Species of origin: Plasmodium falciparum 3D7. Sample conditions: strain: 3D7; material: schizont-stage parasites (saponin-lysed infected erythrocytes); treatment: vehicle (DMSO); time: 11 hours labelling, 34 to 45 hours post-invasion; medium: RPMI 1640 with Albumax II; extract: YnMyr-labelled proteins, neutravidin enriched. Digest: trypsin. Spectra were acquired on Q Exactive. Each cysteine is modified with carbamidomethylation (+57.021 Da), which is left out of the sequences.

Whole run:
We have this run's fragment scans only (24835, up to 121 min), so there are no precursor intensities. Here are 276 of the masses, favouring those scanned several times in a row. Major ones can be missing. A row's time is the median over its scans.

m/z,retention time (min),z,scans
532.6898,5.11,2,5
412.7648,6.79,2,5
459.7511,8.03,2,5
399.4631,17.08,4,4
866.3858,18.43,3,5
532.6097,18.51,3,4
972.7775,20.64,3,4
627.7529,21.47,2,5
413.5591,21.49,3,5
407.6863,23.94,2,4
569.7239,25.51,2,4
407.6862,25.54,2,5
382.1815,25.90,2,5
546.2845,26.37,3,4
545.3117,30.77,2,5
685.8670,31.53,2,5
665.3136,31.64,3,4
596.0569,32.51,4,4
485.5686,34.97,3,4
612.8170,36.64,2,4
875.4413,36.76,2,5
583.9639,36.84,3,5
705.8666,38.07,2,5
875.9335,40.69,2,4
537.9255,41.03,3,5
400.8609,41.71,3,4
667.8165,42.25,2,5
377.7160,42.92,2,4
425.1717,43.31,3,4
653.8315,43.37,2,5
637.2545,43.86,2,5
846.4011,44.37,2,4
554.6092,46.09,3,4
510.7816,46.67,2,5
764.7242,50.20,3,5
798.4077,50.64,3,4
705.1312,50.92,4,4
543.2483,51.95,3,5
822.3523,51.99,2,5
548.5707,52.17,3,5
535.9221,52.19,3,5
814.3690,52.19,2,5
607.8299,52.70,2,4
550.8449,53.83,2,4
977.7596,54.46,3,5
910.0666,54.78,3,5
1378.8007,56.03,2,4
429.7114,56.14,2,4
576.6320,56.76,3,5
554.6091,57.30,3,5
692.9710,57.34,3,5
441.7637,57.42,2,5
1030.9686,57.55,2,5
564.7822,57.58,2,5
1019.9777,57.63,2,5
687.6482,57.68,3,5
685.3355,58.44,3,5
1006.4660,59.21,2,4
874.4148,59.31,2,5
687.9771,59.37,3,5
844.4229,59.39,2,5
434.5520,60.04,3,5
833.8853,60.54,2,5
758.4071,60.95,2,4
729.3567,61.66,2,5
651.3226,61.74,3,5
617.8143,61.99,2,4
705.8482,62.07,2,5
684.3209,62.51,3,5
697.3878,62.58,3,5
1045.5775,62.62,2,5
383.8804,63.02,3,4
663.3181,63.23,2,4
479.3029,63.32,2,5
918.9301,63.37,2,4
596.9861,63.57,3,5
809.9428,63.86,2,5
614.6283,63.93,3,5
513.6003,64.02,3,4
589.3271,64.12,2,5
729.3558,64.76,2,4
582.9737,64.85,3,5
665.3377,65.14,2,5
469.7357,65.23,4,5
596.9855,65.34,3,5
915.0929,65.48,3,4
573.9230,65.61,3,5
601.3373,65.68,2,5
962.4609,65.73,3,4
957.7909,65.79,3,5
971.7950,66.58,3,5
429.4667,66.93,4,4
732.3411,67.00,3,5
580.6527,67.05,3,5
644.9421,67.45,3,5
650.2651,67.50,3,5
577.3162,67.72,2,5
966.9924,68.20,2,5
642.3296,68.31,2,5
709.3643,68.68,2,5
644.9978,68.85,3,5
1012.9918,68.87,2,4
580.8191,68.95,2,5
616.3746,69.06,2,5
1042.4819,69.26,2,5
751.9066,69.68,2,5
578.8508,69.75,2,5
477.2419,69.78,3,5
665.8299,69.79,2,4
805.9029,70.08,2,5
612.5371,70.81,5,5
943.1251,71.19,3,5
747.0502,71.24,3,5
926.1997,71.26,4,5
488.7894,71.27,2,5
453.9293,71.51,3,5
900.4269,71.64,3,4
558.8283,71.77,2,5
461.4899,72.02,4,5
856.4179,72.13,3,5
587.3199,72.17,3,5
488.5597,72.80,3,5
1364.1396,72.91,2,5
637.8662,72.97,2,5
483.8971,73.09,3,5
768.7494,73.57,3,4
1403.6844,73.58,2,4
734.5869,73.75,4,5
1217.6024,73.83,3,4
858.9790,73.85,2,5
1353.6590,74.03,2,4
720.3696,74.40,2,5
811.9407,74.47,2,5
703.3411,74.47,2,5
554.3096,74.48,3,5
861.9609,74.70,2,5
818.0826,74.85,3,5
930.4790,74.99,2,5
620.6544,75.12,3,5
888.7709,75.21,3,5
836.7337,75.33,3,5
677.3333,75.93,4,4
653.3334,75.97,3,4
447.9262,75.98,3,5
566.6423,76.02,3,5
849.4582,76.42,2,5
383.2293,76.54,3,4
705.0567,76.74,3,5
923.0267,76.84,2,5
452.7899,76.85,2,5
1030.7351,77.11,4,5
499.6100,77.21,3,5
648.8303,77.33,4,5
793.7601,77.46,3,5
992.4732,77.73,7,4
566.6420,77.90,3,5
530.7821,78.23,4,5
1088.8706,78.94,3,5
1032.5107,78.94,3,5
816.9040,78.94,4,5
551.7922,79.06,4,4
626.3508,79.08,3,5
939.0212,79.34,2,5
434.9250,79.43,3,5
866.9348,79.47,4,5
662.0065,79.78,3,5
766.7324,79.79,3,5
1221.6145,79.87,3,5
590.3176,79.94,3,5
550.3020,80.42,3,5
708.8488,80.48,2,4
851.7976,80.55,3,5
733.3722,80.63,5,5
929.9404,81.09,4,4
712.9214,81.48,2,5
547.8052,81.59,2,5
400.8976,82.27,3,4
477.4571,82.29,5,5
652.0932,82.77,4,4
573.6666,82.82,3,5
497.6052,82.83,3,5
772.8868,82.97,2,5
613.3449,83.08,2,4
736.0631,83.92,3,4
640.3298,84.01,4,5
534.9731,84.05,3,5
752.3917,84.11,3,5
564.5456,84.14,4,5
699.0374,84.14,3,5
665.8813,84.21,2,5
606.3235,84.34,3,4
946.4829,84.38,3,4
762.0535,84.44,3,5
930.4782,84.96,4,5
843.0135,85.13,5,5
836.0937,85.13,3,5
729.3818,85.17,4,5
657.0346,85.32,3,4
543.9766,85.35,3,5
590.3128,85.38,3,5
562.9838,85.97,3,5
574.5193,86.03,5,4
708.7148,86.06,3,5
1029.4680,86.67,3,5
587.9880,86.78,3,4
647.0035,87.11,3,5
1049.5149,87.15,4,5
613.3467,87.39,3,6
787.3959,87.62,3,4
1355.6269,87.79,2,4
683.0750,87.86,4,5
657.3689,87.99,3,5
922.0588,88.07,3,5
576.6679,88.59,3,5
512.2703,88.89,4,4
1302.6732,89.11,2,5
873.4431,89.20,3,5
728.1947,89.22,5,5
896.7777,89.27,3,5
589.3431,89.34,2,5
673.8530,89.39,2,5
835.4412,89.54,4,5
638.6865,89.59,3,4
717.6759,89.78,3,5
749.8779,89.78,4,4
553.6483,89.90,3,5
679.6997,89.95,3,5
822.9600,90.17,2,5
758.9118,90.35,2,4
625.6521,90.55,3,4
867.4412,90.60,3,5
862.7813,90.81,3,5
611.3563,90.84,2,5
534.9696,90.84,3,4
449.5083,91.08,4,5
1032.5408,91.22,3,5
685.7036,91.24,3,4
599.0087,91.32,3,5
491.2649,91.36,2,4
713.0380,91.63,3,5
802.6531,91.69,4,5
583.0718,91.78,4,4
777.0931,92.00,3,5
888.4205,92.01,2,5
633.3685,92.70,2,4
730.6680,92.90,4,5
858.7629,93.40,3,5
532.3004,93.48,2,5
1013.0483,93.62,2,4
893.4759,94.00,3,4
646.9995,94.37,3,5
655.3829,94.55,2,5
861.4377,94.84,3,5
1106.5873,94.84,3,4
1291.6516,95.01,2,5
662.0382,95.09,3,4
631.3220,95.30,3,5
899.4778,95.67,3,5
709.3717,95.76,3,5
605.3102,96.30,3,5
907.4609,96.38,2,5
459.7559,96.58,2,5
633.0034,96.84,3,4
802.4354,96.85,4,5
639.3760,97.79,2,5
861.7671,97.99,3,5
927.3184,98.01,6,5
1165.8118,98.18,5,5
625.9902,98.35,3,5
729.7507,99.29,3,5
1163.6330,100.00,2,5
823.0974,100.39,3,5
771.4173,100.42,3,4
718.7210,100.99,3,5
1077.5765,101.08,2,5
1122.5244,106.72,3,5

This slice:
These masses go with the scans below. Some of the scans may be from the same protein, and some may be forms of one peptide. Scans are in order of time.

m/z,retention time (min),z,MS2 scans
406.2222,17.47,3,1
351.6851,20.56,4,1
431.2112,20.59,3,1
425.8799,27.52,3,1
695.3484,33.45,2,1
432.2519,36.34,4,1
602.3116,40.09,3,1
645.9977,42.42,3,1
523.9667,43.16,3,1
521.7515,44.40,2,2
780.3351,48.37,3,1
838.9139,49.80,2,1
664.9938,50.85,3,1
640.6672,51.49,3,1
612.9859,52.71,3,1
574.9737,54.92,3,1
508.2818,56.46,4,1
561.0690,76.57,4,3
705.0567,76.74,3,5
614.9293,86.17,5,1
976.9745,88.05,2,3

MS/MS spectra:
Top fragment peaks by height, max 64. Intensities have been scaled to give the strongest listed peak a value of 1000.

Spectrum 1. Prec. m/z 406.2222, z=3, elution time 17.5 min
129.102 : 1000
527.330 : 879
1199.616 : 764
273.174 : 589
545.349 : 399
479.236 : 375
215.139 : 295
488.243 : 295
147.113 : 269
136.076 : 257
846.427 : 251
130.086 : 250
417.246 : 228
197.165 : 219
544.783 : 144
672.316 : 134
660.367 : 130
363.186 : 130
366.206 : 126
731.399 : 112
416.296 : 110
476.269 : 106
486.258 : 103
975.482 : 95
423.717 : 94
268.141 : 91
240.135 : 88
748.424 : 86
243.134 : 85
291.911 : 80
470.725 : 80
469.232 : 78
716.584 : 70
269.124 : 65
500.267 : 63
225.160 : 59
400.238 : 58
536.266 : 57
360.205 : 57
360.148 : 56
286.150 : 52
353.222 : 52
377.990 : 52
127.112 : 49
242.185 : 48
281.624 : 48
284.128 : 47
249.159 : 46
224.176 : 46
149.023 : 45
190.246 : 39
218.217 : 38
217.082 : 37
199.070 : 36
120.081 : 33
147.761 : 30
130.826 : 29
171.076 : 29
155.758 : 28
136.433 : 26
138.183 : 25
Hits:
1. KLEDADERLK (confidence 99%)
Peak labels:
129.10 → y(1)-H2O
527.33 → y(4)-H2O
273.17 → y(4)++
545.35 → y(4)
479.24 → b(8)++
215.14 → internal LE-CO
488.24 → y(8)++
147.11 → y(1)
846.43 → y(7)
130.09 → y(1)-NH3
544.78 → y(9)++
672.32 → b(6)
660.37 → y(5)
366.21 → y(6)++
731.40 → y(6)
416.30 → y(3)
486.26 → b(4)
975.48 → y(8)
423.72 → y(7)++
268.14 → internal ER-H2O
243.13 → internal LE
470.73 → b(8)-NH3++
469.23 → b(4)-NH3
225.16 → b(2)-NH3
536.27 → y(9)-NH3++
286.15 → internal ER
353.22 → b(3)-H2O
242.19 → b(2)
224.18 → b(2)-H2O

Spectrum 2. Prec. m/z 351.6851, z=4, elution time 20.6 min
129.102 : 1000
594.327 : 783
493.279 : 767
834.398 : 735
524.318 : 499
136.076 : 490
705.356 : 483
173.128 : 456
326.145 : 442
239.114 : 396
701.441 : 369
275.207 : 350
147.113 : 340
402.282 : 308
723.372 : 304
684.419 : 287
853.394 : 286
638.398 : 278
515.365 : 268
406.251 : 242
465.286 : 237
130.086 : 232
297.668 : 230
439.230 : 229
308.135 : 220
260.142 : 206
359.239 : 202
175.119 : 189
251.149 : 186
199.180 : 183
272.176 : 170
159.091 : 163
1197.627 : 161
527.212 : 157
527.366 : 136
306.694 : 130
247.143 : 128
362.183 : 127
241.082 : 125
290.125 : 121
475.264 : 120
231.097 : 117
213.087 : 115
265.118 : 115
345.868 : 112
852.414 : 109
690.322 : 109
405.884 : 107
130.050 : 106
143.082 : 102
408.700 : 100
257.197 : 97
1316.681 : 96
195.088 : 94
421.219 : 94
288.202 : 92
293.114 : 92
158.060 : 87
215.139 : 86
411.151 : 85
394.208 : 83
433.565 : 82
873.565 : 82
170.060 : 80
Hits:
1. STHLLEETSMKK (confidence 99%)
Peak labels:
129.10 → y(1)-H2O
594.33 → y(5)
493.28 → y(4)
834.40 → y(7)-H2O
705.36 → y(6)-H2O
326.15 → b(3)
239.11 → internal TH
275.21 → y(2)
147.11 → y(1)
723.37 → y(6)
406.25 → y(3)
130.09 → y(1)-NH3
297.67 → y(5)++
439.23 → b(4)
308.14 → b(3)-H2O
260.14 → internal MK
251.15 → internal HL
1197.63 → y(10)-H2O
247.14 → y(4)++
475.26 → y(4)-H2O
231.10 → internal ET
213.09 → internal ET-H2O
852.41 → y(7)
405.88 → y(10)+++
257.20 → y(2)-H2O
1316.68 → y(11)
421.22 → b(4)-H2O

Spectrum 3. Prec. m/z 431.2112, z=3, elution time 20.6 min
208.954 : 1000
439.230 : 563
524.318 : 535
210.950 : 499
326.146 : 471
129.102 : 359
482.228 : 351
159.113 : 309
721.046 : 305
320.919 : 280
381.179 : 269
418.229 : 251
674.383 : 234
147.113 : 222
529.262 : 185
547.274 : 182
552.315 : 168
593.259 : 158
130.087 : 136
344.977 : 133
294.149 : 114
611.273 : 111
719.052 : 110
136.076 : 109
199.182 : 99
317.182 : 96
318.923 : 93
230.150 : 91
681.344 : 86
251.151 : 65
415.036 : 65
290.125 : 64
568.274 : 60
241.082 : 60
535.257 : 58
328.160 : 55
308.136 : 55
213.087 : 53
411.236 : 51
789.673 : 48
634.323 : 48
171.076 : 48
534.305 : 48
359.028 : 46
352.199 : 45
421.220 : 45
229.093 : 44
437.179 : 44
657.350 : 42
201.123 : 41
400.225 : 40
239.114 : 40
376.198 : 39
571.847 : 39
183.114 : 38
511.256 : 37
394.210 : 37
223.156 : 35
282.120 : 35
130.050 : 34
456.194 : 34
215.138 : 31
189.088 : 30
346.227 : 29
Against scan 2, this peptide measures about 112.10 Da lighter. The peaks in common include scan 2's b(3), b(4) and y(1). Moved by the same mass: that scan's y(3) to 294.15 (y(2) here), y(4) to 381.18 (y(3) here), y(5) to 482.23 (y(4) here), y(6) to 611.27 (y(5) here).
Hits:
1. STHLLEETSM[Oxidation]K (confidence 99%)
Peak labels:
439.23 → b(4)
524.32 → a(5)
326.15 → b(3)
129.10 → y(1)-H2O
482.23 → y(4)
381.18 → y(3)
418.23 → y(4)-CH4SO
147.11 → y(1)
547.27 → y(5)-CH4SO
552.32 → b(5)
593.26 → y(5)-H2O
130.09 → y(1)-NH3
294.15 → y(2)
611.27 → y(5)
317.18 → y(3)-CH4SO
230.15 → y(2)-CH4SO
308.14 → b(3)-H2O
411.24 → a(4)
171.08 → b(2)-H2O
534.31 → b(5)-H2O
352.20 → internal THL
421.22 → b(4)-H2O
189.09 → b(2)

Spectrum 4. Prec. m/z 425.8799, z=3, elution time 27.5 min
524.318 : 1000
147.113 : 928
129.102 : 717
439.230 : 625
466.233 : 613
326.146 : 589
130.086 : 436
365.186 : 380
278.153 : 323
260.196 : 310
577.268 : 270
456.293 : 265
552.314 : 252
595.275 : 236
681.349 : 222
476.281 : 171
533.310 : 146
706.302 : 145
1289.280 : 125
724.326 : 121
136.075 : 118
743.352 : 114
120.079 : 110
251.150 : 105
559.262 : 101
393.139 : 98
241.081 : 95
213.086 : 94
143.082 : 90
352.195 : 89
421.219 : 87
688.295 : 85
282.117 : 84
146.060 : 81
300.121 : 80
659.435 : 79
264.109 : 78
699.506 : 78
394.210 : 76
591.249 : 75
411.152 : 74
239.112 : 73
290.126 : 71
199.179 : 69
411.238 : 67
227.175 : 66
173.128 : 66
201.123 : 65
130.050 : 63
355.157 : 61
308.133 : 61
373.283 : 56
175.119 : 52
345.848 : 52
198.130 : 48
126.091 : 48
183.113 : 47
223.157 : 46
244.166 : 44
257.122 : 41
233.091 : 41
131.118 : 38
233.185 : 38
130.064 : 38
Against scan 3, the neutral mass is about 15.99 Da lighter. The peaks in common include that scan's b(3), b(4), b(5) and y(1). Moved by the same mass: that scan's y(2) to 278.15, y(3) to 365.19, y(4) to 466.23, y(5) to 595.28.
Hits:
1. STHLLEETSMK (confidence 99%)
Peak labels:
524.32 → a(5)
147.11 → y(1)
129.10 → y(1)-H2O
439.23 → b(4)
466.23 → y(4)
326.15 → b(3)
130.09 → y(1)-NH3
365.19 → y(3)
278.15 → y(2)
577.27 → y(5)-H2O
552.31 → b(5)
595.28 → y(5)
706.30 → y(6)-H2O
251.15 → internal HL
352.20 → internal THL
421.22 → b(4)-H2O
239.11 → internal TH
199.18 → internal LL-CO
411.24 → a(4)
227.18 → internal LL
308.13 → b(3)-H2O
223.16 → internal HL-CO

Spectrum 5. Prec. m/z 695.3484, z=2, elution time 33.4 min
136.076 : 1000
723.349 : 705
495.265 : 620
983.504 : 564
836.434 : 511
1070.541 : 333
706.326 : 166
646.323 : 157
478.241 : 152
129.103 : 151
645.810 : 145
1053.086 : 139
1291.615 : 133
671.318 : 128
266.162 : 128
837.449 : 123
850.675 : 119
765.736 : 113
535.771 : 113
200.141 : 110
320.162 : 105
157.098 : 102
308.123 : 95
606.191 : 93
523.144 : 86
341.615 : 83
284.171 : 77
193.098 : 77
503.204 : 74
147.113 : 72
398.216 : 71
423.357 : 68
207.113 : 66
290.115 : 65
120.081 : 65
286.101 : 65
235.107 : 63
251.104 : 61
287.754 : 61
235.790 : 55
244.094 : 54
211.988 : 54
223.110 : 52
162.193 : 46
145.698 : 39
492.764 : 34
Hits:
1. VGYSFINNPNHK (confidence 99%)
Peak labels:
136.08 → immonium Y
723.35 → y(6)
495.27 → y(4)
983.50 → y(8)
836.43 → y(7)
1070.54 → y(9)
706.33 → y(6)-NH3
478.24 → y(4)-NH3
129.10 → a(2)
645.81 → y(11)++
266.16 → y(2)-H2O
535.77 → y(9)++
320.16 → b(3)
157.10 → b(2)
308.12 → internal GYS
284.17 → y(2)
147.11 → y(1)
398.22 → y(3)
207.11 → internal SF-CO
290.12 → internal GYS-H2O
120.08 → immonium F
235.11 → internal SF
251.10 → internal YS

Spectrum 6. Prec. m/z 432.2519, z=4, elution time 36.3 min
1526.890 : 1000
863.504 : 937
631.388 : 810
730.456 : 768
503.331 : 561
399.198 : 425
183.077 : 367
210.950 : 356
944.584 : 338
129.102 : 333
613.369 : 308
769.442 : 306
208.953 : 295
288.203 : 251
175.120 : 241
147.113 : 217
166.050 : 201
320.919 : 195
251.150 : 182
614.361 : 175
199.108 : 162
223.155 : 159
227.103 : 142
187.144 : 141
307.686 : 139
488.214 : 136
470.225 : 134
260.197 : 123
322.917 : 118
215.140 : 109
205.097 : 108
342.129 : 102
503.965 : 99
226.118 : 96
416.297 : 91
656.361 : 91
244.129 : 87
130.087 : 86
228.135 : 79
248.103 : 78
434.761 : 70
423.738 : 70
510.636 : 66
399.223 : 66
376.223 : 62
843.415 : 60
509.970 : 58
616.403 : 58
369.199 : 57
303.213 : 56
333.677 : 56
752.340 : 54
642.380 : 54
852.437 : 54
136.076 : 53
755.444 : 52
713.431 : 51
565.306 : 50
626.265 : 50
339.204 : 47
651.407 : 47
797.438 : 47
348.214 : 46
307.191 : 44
Hits:
1. AQPEDKITIVQSLKR (confidence 99%)
Peak labels:
1526.89 → y(13)
631.39 → y(5)
730.46 → y(6)
503.33 → y(4)
183.08 → b(2)-NH3
944.58 → y(8)
175.12 → y(1)
614.36 → y(5)-NH3
199.11 → internal PE-CO
227.10 → internal PE
187.14 → internal IT-CO
307.69 → y(5)-NH3++
470.23 → internal PEDK
215.14 → internal IT
342.13 → internal PED
226.12 → internal QP
416.30 → y(3)
244.13 → internal DK
228.14 → internal VQ
303.21 → y(2)
713.43 → y(6)-NH3
307.19 → y(5)-H2O++

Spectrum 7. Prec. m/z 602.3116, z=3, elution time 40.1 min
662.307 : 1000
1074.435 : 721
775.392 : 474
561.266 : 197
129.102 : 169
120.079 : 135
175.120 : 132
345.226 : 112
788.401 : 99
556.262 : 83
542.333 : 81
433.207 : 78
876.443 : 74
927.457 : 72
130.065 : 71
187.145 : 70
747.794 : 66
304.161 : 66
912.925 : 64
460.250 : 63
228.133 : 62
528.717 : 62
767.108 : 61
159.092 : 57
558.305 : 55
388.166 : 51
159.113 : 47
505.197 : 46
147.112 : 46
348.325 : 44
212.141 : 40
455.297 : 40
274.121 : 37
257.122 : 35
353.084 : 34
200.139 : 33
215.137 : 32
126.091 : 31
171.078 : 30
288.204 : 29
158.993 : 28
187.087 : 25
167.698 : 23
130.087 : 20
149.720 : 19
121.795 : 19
Hits:
1. KVQVSWNSTITQEER (confidence 99%)
Peak labels:
662.31 → y(5)
775.39 → y(6)
561.27 → y(4)
175.12 → y(1)
542.33 → b(5)
433.21 → y(3)
876.44 → y(7)
187.15 → internal TI-CO
304.16 → y(2)
228.13 → internal VQ
159.09 → immonium W
455.30 → b(4)
274.12 → internal SW
200.14 → internal VQ-CO
215.14 → internal TI

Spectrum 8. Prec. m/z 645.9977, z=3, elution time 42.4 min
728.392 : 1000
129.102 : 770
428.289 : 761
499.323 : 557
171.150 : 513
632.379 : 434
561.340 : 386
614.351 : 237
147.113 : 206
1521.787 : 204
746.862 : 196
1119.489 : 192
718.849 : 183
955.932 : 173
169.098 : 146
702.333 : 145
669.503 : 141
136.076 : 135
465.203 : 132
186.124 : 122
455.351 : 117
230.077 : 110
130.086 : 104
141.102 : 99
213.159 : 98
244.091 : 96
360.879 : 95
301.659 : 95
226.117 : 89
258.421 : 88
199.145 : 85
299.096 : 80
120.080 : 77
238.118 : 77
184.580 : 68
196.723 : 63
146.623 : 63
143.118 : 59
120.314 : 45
Hits:
1. KGYLVAM[Oxidation]TGDGVNDAPALK (confidence 90%)
Peak labels:
728.39 → y(7)
129.10 → y(1)-H2O
428.29 → y(4)
499.32 → y(5)
632.38 → b(6)
561.34 → b(5)
614.35 → y(6)
147.11 → y(1)
169.10 → b(2)-NH3
136.08 → immonium Y
186.12 → b(2)
230.08 → internal ND
130.09 → y(1)-NH3
213.16 → internal LV

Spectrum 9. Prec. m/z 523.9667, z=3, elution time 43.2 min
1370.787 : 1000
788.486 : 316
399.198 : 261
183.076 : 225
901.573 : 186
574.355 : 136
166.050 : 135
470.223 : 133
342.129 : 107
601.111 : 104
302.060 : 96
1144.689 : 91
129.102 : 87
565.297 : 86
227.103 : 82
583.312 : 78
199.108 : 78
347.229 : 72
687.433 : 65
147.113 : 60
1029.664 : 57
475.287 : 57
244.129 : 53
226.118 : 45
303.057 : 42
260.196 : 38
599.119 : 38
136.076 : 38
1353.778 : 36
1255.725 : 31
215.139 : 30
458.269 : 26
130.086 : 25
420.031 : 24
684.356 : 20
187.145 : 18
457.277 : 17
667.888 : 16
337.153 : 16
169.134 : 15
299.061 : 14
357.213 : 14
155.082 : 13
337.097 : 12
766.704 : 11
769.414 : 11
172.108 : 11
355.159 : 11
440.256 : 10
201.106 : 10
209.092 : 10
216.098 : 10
Against scan 6, the neutral mass is about 156.10 Da lighter. Shifted by that mass: scan 6's y(2) to 147.11 (y(1) here), y(3) to 260.20 (y(2) here), y(4) to 347.23 (y(3) here), y(5) to 475.29 (y(4) here), y(6) to 574.36 (y(5) here).
Hits:
1. AQPEDKITIVQSLK (confidence 99%)
Peak labels:
1370.79 → y(12)
788.49 → y(7)
183.08 → b(2)-NH3
901.57 → y(8)
574.36 → y(5)
470.22 → internal PEDK
342.13 → internal PED
1144.69 → y(10)
129.10 → y(1)-H2O
227.10 → internal PE
199.11 → internal PE-CO
347.23 → y(3)
687.43 → y(6)
147.11 → y(1)
1029.66 → y(9)
475.29 → y(4)
244.13 → internal DK
226.12 → internal QP
260.20 → y(2)
1255.73 → y(11)-H2O
215.14 → internal IT
130.09 → y(1)-NH3
684.36 → internal PEDKIT
187.15 → internal IT-CO
457.28 → y(4)-H2O
337.15 → internal QPE-H2O
357.21 → internal DKI
172.11 → a(2)
355.16 → internal QPE
209.09 → internal PE-H2O
216.10 → internal QS

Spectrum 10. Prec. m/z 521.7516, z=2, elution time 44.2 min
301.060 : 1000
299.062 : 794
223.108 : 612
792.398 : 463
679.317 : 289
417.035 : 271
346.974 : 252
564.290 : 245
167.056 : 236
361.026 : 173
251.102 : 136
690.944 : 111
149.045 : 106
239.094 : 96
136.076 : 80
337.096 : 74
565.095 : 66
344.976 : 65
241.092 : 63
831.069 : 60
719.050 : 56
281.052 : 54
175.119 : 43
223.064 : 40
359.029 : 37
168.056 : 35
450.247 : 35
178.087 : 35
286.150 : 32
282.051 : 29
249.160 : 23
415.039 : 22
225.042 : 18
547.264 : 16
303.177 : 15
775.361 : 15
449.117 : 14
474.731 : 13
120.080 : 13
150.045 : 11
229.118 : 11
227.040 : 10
Hits:
1. SYLDNFQR (confidence 99%)
Peak labels:
223.11 → a(2)
792.40 → y(6)
679.32 → y(5)
564.29 → y(4)
251.10 → b(2)
136.08 → immonium Y
175.12 → y(1)
450.25 → y(3)
286.15 → y(2)-NH3
547.26 → y(4)-NH3
303.18 → y(2)
120.08 → immonium F

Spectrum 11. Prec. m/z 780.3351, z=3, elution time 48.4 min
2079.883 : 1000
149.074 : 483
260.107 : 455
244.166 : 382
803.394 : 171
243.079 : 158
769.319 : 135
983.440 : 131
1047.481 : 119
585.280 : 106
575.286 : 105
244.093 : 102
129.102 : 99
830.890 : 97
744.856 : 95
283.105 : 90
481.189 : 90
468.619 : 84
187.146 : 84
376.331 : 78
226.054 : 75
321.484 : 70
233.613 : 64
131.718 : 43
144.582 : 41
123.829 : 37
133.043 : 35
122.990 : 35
Hits:
1. MQDGCSGDLTLDENGWCRPK (confidence 90%)
Peak labels:
2079.88 → y(18)
260.11 → b(2)
244.17 → y(2)
803.39 → y(6)
243.08 → b(2)-NH3
244.09 → internal QD
129.10 → y(1)-H2O
830.89 → y(14)++
744.86 → y(12)++
133.04 → immonium C(cam)

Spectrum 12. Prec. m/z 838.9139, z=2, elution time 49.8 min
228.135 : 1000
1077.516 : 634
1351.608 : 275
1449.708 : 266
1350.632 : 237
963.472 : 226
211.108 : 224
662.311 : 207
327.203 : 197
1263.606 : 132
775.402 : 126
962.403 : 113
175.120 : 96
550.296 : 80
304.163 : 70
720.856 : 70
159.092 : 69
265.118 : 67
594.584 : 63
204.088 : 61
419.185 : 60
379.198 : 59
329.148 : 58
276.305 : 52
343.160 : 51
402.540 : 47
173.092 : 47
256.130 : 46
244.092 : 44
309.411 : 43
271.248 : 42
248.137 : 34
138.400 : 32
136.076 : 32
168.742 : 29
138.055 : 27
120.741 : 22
Against scan 7, this peptide measures about 128.10 Da lighter. Shared peaks include scan 7's y(1), y(2), y(5) and y(6). Moved by the same mass: that scan's b(4) to 327.20 (b(3) here).
Hits:
1. VQVSWNSTITQEER (confidence 99%)
Peak labels:
228.14 → b(2)
1077.52 → y(9)
1449.71 → y(12)
1350.63 → y(11)
963.47 → y(8)
211.11 → b(2)-NH3
662.31 → y(5)
327.20 → b(3)
1263.61 → y(10)
775.40 → y(6)
175.12 → y(1)
304.16 → y(2)
159.09 → immonium W

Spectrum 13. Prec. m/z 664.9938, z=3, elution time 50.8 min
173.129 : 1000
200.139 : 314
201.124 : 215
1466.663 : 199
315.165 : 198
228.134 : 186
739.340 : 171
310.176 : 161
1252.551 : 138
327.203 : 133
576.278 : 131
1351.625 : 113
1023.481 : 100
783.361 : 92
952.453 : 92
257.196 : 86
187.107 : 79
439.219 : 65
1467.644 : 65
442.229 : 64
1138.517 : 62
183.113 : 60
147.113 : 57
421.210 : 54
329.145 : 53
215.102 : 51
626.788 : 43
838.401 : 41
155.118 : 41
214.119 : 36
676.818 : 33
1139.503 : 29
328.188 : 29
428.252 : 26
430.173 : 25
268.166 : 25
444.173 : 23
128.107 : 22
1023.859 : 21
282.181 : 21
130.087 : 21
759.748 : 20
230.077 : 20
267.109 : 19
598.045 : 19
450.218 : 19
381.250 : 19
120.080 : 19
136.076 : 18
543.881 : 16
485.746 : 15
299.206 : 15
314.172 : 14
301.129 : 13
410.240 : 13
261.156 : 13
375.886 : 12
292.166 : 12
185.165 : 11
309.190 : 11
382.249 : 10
Hits:
1. TVNLVDVNDANVYHEYK (confidence 99%)
Peak labels:
173.13 → a(2)
200.14 → internal NL-CO
201.12 → b(2)
1466.66 → y(12)
315.17 → b(3)
228.13 → internal NL
739.34 → y(5)
310.18 → y(2)
1252.55 → y(10)
327.20 → internal VNL
576.28 → y(4)
1351.63 → y(11)
1023.48 → y(8)
783.36 → y(13)++
952.45 → y(7)
187.11 → internal VD-CO
439.22 → y(3)
442.23 → internal NLVD
1138.52 → y(9)
183.11 → b(2)-H2O
147.11 → y(1)
421.21 → y(3)-H2O
329.15 → internal DVN
215.10 → internal VD
626.79 → y(10)++
838.40 → y(6)
214.12 → internal VN
328.19 → internal LVD
428.25 → b(4)
430.17 → internal YHE
444.17 → internal DVND
130.09 → y(1)-NH3
230.08 → internal ND
267.11 → internal HE
136.08 → immonium Y
314.17 → internal VDV
301.13 → internal YH
410.24 → b(4)-H2O
292.17 → y(2)-H2O

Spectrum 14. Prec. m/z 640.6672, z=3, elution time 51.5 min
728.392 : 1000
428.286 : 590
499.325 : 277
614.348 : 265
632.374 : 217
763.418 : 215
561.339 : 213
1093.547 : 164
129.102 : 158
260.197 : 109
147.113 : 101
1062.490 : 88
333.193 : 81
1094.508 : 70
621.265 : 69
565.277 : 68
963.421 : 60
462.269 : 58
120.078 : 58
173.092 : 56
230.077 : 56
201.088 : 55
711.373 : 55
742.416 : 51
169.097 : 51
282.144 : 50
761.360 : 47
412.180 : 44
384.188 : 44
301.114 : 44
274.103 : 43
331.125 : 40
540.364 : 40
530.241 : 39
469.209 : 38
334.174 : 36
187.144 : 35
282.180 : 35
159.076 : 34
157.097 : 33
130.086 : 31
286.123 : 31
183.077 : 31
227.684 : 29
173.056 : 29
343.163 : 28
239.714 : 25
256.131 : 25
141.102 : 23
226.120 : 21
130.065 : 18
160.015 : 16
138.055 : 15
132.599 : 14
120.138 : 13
Relative to scan 8, the neutral mass is about 15.99 Da lighter. Recurring here: that scan's b(5), b(6), y(1), y(4), y(5), y(6) and y(7).
Hits:
1. KGYLVAMTGDGVNDAPALK (confidence 99%)
Peak labels:
728.39 → y(7)
428.29 → y(4)
499.33 → y(5)
614.35 → y(6)
632.37 → b(6)
763.42 → b(7)
561.34 → b(5)
1093.55 → b(11)
129.10 → y(1)-H2O
260.20 → y(2)
147.11 → y(1)
462.27 → b(4)
230.08 → internal ND
711.37 → y(7)-NH3
169.10 → b(2)-NH3
301.11 → internal NDA
274.10 → internal TGD
331.13 → internal TGDG
334.17 → internal GYL
282.18 → internal PAL
159.08 → internal TG
157.10 → internal GV
130.09 → y(1)-NH3
173.06 → internal GD

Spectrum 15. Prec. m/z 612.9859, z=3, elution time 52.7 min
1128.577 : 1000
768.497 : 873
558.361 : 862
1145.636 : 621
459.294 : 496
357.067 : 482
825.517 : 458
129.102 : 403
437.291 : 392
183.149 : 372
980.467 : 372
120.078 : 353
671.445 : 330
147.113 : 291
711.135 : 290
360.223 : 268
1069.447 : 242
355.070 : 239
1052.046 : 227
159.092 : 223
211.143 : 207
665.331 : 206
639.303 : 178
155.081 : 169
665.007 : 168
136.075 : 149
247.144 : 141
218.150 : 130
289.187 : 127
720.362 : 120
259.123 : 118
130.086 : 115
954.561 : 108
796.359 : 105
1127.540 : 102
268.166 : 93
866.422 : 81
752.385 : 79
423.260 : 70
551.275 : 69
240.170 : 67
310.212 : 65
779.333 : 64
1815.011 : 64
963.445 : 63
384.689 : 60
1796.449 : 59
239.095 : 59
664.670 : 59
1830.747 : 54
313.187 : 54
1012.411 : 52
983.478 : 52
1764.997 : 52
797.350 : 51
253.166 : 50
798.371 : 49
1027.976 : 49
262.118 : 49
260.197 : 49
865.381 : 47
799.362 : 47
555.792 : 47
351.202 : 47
Hits:
1. WGIHGNMSEGPIVVAAAK (confidence 99%)
Peak labels:
768.50 → y(8)
558.36 → y(6)
459.29 → y(5)
825.52 → y(9)
129.10 → y(1)-H2O
671.45 → y(7)
147.11 → y(1)
360.22 → y(4)
1069.45 → b(10)
159.09 → immonium W
218.15 → y(2)
289.19 → y(3)
130.09 → y(1)-NH3
954.56 → y(10)
796.36 → b(7)
268.17 → internal GPI
551.28 → b(5)
310.21 → internal PIV
779.33 → b(7)-NH3
313.19 → internal VAAA
865.38 → b(8)-H2O
Probably mixed in: VFNNIDDYVK, 2+, precursor 613.81. Ions: b(2) 247.14, y(6) 752.39, y(7) 866.42, y(8) 980.47, y(9) 1127.54

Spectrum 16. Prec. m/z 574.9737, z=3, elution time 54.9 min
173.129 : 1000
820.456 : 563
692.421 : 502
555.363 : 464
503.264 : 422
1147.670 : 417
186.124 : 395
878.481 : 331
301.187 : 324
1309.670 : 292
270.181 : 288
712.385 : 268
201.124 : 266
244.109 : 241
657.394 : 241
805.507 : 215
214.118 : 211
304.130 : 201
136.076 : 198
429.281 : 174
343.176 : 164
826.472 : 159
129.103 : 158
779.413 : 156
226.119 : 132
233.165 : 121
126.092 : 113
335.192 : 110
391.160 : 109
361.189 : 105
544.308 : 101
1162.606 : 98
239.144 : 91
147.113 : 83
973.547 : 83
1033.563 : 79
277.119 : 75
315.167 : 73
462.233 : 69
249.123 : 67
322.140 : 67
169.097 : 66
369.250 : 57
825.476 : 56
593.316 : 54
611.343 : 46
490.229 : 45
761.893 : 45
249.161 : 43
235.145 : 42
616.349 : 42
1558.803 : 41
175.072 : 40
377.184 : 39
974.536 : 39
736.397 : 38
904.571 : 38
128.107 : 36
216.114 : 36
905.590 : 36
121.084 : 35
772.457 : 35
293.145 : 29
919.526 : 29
Hits:
1. TVNVFENVYLDKPGK (confidence 99%)
Peak labels:
173.13 → a(2)
820.46 → y(7)
186.12 → y(2)-H2O
301.19 → y(3)
1309.67 → y(11)
201.12 → b(2)
657.39 → y(6)
136.08 → immonium Y
429.28 → y(4)
129.10 → y(1)-H2O
391.16 → internal FEN
361.19 → internal NVF
544.31 → y(5)
1162.61 → y(10)
147.11 → y(1)
1033.56 → y(9)
315.17 → b(3)
490.23 → internal NVFE
761.89 → y(13)++
1558.80 → b(14)-H2O
377.18 → internal NVY
919.53 → y(8)
Probably mixed in: GWVIHPLGLR, 2+, precursor 574.34. Ions: b(2) 244.11, b(3) 343.18, y(5) 555.36, b(5) 593.32, y(6) 692.42, y(7) 805.51, y(8) 904.57

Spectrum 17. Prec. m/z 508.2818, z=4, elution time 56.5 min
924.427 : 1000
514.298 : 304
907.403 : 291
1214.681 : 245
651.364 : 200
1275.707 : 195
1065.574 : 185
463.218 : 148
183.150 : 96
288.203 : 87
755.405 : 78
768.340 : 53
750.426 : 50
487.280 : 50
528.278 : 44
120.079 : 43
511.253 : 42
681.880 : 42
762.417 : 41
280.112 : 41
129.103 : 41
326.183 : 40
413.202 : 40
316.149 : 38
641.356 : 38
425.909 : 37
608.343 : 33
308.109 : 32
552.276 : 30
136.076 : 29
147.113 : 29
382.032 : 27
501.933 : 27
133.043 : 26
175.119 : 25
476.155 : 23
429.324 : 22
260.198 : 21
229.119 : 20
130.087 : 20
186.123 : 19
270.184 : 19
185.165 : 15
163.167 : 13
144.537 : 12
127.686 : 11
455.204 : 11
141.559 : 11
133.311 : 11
Hits:
1. GKVENINPLSDIVHPELR (confidence 99%)
Peak labels:
514.30 → y(4)
651.36 → y(5)
1275.71 → y(11)
1065.57 → y(9)
288.20 → y(2)
755.41 → b(7)
750.43 → y(6)
528.28 → b(5)
511.25 → b(5)-NH3
326.18 → y(5)++
413.20 → internal PLSD
316.15 → internal LSD
641.36 → b(6)
425.91 → y(11)+++
175.12 → y(1)
186.12 → b(2)

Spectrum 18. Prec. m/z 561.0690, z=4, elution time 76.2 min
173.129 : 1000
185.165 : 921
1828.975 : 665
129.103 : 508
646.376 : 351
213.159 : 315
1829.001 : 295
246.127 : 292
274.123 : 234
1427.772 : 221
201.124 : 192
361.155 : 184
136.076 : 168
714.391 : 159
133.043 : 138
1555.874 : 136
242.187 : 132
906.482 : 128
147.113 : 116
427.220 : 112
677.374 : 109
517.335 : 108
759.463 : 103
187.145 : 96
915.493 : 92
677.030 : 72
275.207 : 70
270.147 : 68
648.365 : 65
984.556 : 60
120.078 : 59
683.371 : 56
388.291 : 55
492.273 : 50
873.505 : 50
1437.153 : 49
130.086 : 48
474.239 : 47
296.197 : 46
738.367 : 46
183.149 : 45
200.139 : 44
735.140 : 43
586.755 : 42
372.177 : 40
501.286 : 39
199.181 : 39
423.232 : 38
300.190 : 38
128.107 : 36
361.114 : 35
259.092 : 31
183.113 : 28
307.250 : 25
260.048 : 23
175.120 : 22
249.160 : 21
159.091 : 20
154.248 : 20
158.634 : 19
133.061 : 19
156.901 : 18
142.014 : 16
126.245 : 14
Hits:
1. VLSICIKPLTDQNIEELKK (confidence 99%)
Peak labels:
173.13 → internal LS-CO
185.17 → a(2)
1828.98 → y(15)
129.10 → y(1)-H2O
646.38 → y(5)
213.16 → b(2)
246.13 → internal IC-CO
274.12 → internal IC
1427.77 → y(12)
201.12 → internal LS
361.16 → internal SIC
714.39 → y(12)++
133.04 → immonium C(cam)
1555.87 → y(13)
242.19 → internal IK
906.48 → y(15)-NH3++
147.11 → y(1)
427.22 → internal PLTD
517.34 → y(4)
759.46 → y(6)
677.03 → y(17)+++
275.21 → y(2)
388.29 → y(3)
492.27 → y(8)-H2O++
873.51 → y(7)
130.09 → y(1)-NH3
474.24 → internal LSIC
372.18 → internal IEE
501.29 → y(8)++
300.19 → b(3)
259.09 → internal EE
183.11 → internal LS-H2O

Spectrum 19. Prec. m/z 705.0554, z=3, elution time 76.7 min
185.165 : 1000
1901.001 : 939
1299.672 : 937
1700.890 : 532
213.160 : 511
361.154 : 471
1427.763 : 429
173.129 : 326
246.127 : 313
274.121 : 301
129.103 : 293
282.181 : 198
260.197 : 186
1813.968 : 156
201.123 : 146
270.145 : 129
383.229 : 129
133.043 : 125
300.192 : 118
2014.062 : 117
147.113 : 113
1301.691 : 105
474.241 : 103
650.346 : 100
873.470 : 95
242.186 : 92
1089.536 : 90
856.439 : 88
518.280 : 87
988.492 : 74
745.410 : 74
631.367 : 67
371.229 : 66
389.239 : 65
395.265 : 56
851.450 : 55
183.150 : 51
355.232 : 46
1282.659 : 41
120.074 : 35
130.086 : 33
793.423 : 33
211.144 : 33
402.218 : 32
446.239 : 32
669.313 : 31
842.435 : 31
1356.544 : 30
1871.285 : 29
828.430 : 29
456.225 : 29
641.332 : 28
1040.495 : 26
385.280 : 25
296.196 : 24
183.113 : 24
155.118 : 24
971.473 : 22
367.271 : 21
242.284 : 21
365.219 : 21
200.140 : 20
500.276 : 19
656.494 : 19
Compared with scan 18, this peptide measures about 128.10 Da lighter. The peaks in common include scan 18's b(2), b(3) and y(1). Shifted by that mass: that scan's y(4) to 389.24 (y(3) here), y(5) to 518.28 (y(4) here), y(6) to 631.37 (y(5) here), y(7) to 745.41 (y(6) here), y(12) to 1299.67 (y(11) here).
Hits:
1. VLSICIKPLTDQNIEELK (confidence 99%)
Peak labels:
185.17 → a(2)
1901.00 → y(16)
1299.67 → y(11)
1700.89 → y(14)
213.16 → b(2)
361.15 → internal SIC
1427.76 → y(12)
173.13 → internal LS-CO
246.13 → internal IC-CO
274.12 → internal IC
129.10 → y(1)-H2O
282.18 → b(3)-H2O
260.20 → y(2)
1813.97 → y(15)
201.12 → internal LS
133.04 → immonium C(cam)
300.19 → b(3)
2014.06 → y(17)
147.11 → y(1)
650.35 → y(11)++
873.47 → y(7)
242.19 → y(2)-H2O
1089.54 → y(9)
856.44 → y(7)-NH3
518.28 → y(4)
988.49 → y(8)
745.41 → y(6)
631.37 → y(5)
371.23 → y(3)-H2O
389.24 → y(3)
395.27 → b(4)-H2O
183.15 → internal PL-CO
1282.66 → y(11)-NH3
130.09 → y(1)-NH3
211.14 → internal PL
402.22 → internal CIK
842.44 → y(14)-NH3++
641.33 → y(11)-H2O++
183.11 → internal LS-H2O
971.47 → y(8)-NH3
500.28 → y(4)-H2O

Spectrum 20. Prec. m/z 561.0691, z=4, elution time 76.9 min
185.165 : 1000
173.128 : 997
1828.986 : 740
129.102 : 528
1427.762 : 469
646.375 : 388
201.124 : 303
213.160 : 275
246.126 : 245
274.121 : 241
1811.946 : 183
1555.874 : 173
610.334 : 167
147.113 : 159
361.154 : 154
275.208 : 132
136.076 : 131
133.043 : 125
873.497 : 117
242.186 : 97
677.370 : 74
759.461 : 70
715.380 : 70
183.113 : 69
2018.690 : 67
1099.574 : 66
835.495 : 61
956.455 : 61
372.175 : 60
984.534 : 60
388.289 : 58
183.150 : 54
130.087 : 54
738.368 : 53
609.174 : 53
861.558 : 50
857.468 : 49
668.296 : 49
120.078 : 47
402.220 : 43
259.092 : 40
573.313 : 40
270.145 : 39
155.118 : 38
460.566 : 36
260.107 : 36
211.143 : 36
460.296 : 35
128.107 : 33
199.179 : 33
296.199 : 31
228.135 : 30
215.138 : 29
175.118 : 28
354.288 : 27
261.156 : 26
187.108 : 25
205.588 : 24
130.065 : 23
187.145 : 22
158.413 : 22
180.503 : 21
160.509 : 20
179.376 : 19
The same precursor as scan 18. Recurring here: that scan's y(2), y(3), y(5), y(6), y(7), y(12), y(13) and y(15).
Hits:
1. VLSICIKPLTDQNIEELKK (confidence 99%)
Peak labels:
185.17 → a(2)
173.13 → internal LS-CO
1828.99 → y(15)
129.10 → y(1)-H2O
1427.76 → y(12)
646.38 → y(5)
201.12 → internal LS
213.16 → b(2)
246.13 → internal IC-CO
274.12 → internal IC
1811.95 → y(15)-NH3
1555.87 → y(13)
610.33 → y(15)+++
147.11 → y(1)
361.15 → internal SIC
275.21 → y(2)
133.04 → immonium C(cam)
873.50 → y(7)
242.19 → internal IK
759.46 → y(6)
183.11 → internal LS-H2O
1099.57 → y(9)-NH3
372.18 → internal IEE
984.53 → y(8)-NH3
388.29 → y(3)
183.15 → internal PL-CO
130.09 → y(1)-NH3
402.22 → internal CIK
259.09 → internal EE
573.31 → b(5)
211.14 → internal PL
228.14 → internal NI
215.14 → internal LT
187.15 → internal LT-CO

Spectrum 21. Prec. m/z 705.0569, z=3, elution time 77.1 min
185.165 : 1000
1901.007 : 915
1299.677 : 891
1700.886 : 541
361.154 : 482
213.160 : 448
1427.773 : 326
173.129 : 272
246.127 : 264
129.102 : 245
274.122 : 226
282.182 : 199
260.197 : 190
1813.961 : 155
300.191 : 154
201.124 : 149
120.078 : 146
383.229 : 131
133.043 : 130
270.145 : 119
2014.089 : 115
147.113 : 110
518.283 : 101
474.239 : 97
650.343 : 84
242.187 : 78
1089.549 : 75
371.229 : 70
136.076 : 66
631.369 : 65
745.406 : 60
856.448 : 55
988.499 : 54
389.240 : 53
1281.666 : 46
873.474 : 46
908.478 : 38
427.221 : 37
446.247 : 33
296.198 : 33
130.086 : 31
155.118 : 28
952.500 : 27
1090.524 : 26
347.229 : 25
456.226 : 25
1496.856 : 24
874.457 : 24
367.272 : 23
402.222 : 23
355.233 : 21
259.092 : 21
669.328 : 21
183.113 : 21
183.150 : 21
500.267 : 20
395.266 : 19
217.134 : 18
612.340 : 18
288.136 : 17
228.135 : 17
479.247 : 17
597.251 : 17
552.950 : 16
The same precursor as scan 19 and at about the same time. The peaks in common include that scan's y(9), y(11), y(11)++, y(12), y(14), y(15), y(16) and y(17).
Hits:
1. VLSICIKPLTDQNIEELK (confidence 99%)
Peak labels:
185.17 → a(2)
1901.01 → y(16)
1299.68 → y(11)
1700.89 → y(14)
361.15 → internal SIC
213.16 → b(2)
1427.77 → y(12)
173.13 → internal LS-CO
246.13 → internal IC-CO
129.10 → y(1)-H2O
274.12 → internal IC
282.18 → b(3)-H2O
260.20 → y(2)
1813.96 → y(15)
300.19 → b(3)
201.12 → internal LS
133.04 → immonium C(cam)
2014.09 → y(17)
147.11 → y(1)
518.28 → y(4)
474.24 → internal LSIC
650.34 → y(11)++
242.19 → y(2)-H2O
1089.55 → y(9)
371.23 → y(3)-H2O
631.37 → y(5)
745.41 → y(6)
856.45 → y(7)-NH3
988.50 → y(8)
389.24 → y(3)
1281.67 → y(11)-H2O
873.47 → y(7)
427.22 → internal PLTD
130.09 → y(1)-NH3
259.09 → internal EE
183.11 → internal LS-H2O
500.27 → y(4)-H2O
395.27 → b(4)-H2O
612.34 → b(11)-NH3++
228.14 → internal NI

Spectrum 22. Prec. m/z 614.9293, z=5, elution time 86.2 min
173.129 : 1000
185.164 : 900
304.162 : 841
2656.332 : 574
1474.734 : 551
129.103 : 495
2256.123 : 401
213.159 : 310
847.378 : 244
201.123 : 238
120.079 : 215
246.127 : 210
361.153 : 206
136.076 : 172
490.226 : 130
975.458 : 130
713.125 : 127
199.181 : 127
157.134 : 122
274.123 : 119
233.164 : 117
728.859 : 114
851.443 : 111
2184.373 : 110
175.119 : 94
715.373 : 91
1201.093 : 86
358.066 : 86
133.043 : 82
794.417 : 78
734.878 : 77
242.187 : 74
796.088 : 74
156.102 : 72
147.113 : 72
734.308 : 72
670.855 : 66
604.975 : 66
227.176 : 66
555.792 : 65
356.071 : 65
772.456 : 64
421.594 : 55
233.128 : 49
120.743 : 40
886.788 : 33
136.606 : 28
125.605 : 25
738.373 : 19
Hits:
1. VLSICIKPLTDQNIEELKKLEDADER at M+1 (confidence 90%)
Peak labels:
173.13 → internal LS-CO
185.16 → a(2)
304.16 → y(2)
1474.73 → y(12)
2256.12 → y(19)
213.16 → b(2)
847.38 → y(7)
201.12 → internal LS
246.13 → internal IC-CO
361.15 → internal SIC
490.23 → y(4)
274.12 → internal IC
728.86 → y(12)-H2O++
851.44 → y(14)++
175.12 → y(1)
133.04 → immonium C(cam)
794.42 → y(13)++
242.19 → internal IK
734.31 → y(6)

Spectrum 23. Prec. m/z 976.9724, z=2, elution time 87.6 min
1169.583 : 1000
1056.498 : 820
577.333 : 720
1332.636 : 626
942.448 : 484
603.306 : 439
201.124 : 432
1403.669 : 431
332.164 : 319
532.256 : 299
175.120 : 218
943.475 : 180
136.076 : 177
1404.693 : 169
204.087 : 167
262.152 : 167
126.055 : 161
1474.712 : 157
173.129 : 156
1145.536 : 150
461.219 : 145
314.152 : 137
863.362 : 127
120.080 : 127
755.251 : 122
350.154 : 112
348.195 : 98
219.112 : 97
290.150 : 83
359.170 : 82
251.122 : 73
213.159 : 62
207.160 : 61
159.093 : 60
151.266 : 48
Hits:
1. SLMFAAYLNSYDTTLSR (confidence 99%)
Peak labels:
1169.58 → y(10)
1056.50 → y(9)
577.33 → y(5)
1332.64 → y(11)
942.45 → y(8)
603.31 → b(6)-H2O
201.12 → b(2)
1403.67 → y(12)
332.16 → b(3)
532.26 → b(5)-H2O
175.12 → y(1)
136.08 → immonium Y
262.15 → y(2)
1474.71 → y(13)
173.13 → a(2)
461.22 → b(4)-H2O
314.15 → b(3)-H2O
120.08 → immonium F
350.15 → internal MFA
348.20 → internal AYL
219.11 → internal FA
290.15 → internal FAA

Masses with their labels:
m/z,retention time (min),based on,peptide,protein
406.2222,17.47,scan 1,KLEDADERLK,ATP4
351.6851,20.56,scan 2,STHLLEETSMKK,ATP4
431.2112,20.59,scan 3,STHLLEETSM[Oxidation]K,ATP4
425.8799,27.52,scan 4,STHLLEETSMK,ATP4
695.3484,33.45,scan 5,VGYSFINNPNHK,ATP4
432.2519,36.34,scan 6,AQPEDKITIVQSLKR,ATP4
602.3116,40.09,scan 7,KVQVSWNSTITQEER,ATP4
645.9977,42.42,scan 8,KGYLVAM[Oxidation]TGDGVNDAPALK,ATP4
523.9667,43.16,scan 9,AQPEDKITIVQSLK,ATP4
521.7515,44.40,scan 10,SYLDNFQR,ATP4
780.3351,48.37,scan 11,MQDGCSGDLTLDENGWCRPK,ATP4
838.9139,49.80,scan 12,VQVSWNSTITQEER,ATP4
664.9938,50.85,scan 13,TVNLVDVNDANVYHEYK,ATP4
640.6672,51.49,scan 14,KGYLVAMTGDGVNDAPALK,ATP4
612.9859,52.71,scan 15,WGIHGNMSEGPIVVAAAK,ATP4
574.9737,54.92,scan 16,TVNVFENVYLDKPGK,ATP4
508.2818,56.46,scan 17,GKVENINPLSDIVHPELR,ATP4
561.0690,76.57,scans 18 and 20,VLSICIKPLTDQNIEELKK,ATP4
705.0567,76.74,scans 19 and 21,VLSICIKPLTDQNIEELK,ATP4
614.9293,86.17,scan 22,VLSICIKPLTDQNIEELKKLEDADER at M+1,ATP4
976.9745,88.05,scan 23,SLMFAAYLNSYDTTLSR,ATP4

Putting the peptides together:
- Scans 1, 2, 3, 4, 5, 6, 7, 8, 9, 10, 11, 12, 13, 14, 15, 16, 17, 18, 19, 20, 21, 22 and 23: 19 peptides of P-type sodium-transporting ATPase4 (ATP4, A0A143ZZK9). These scans cover residues 546-562, 569-606, 629-643, 662-687, 704-731, 841-874, 1038-1054, 1094-1111 and 1114-1133 of its 1264 residues.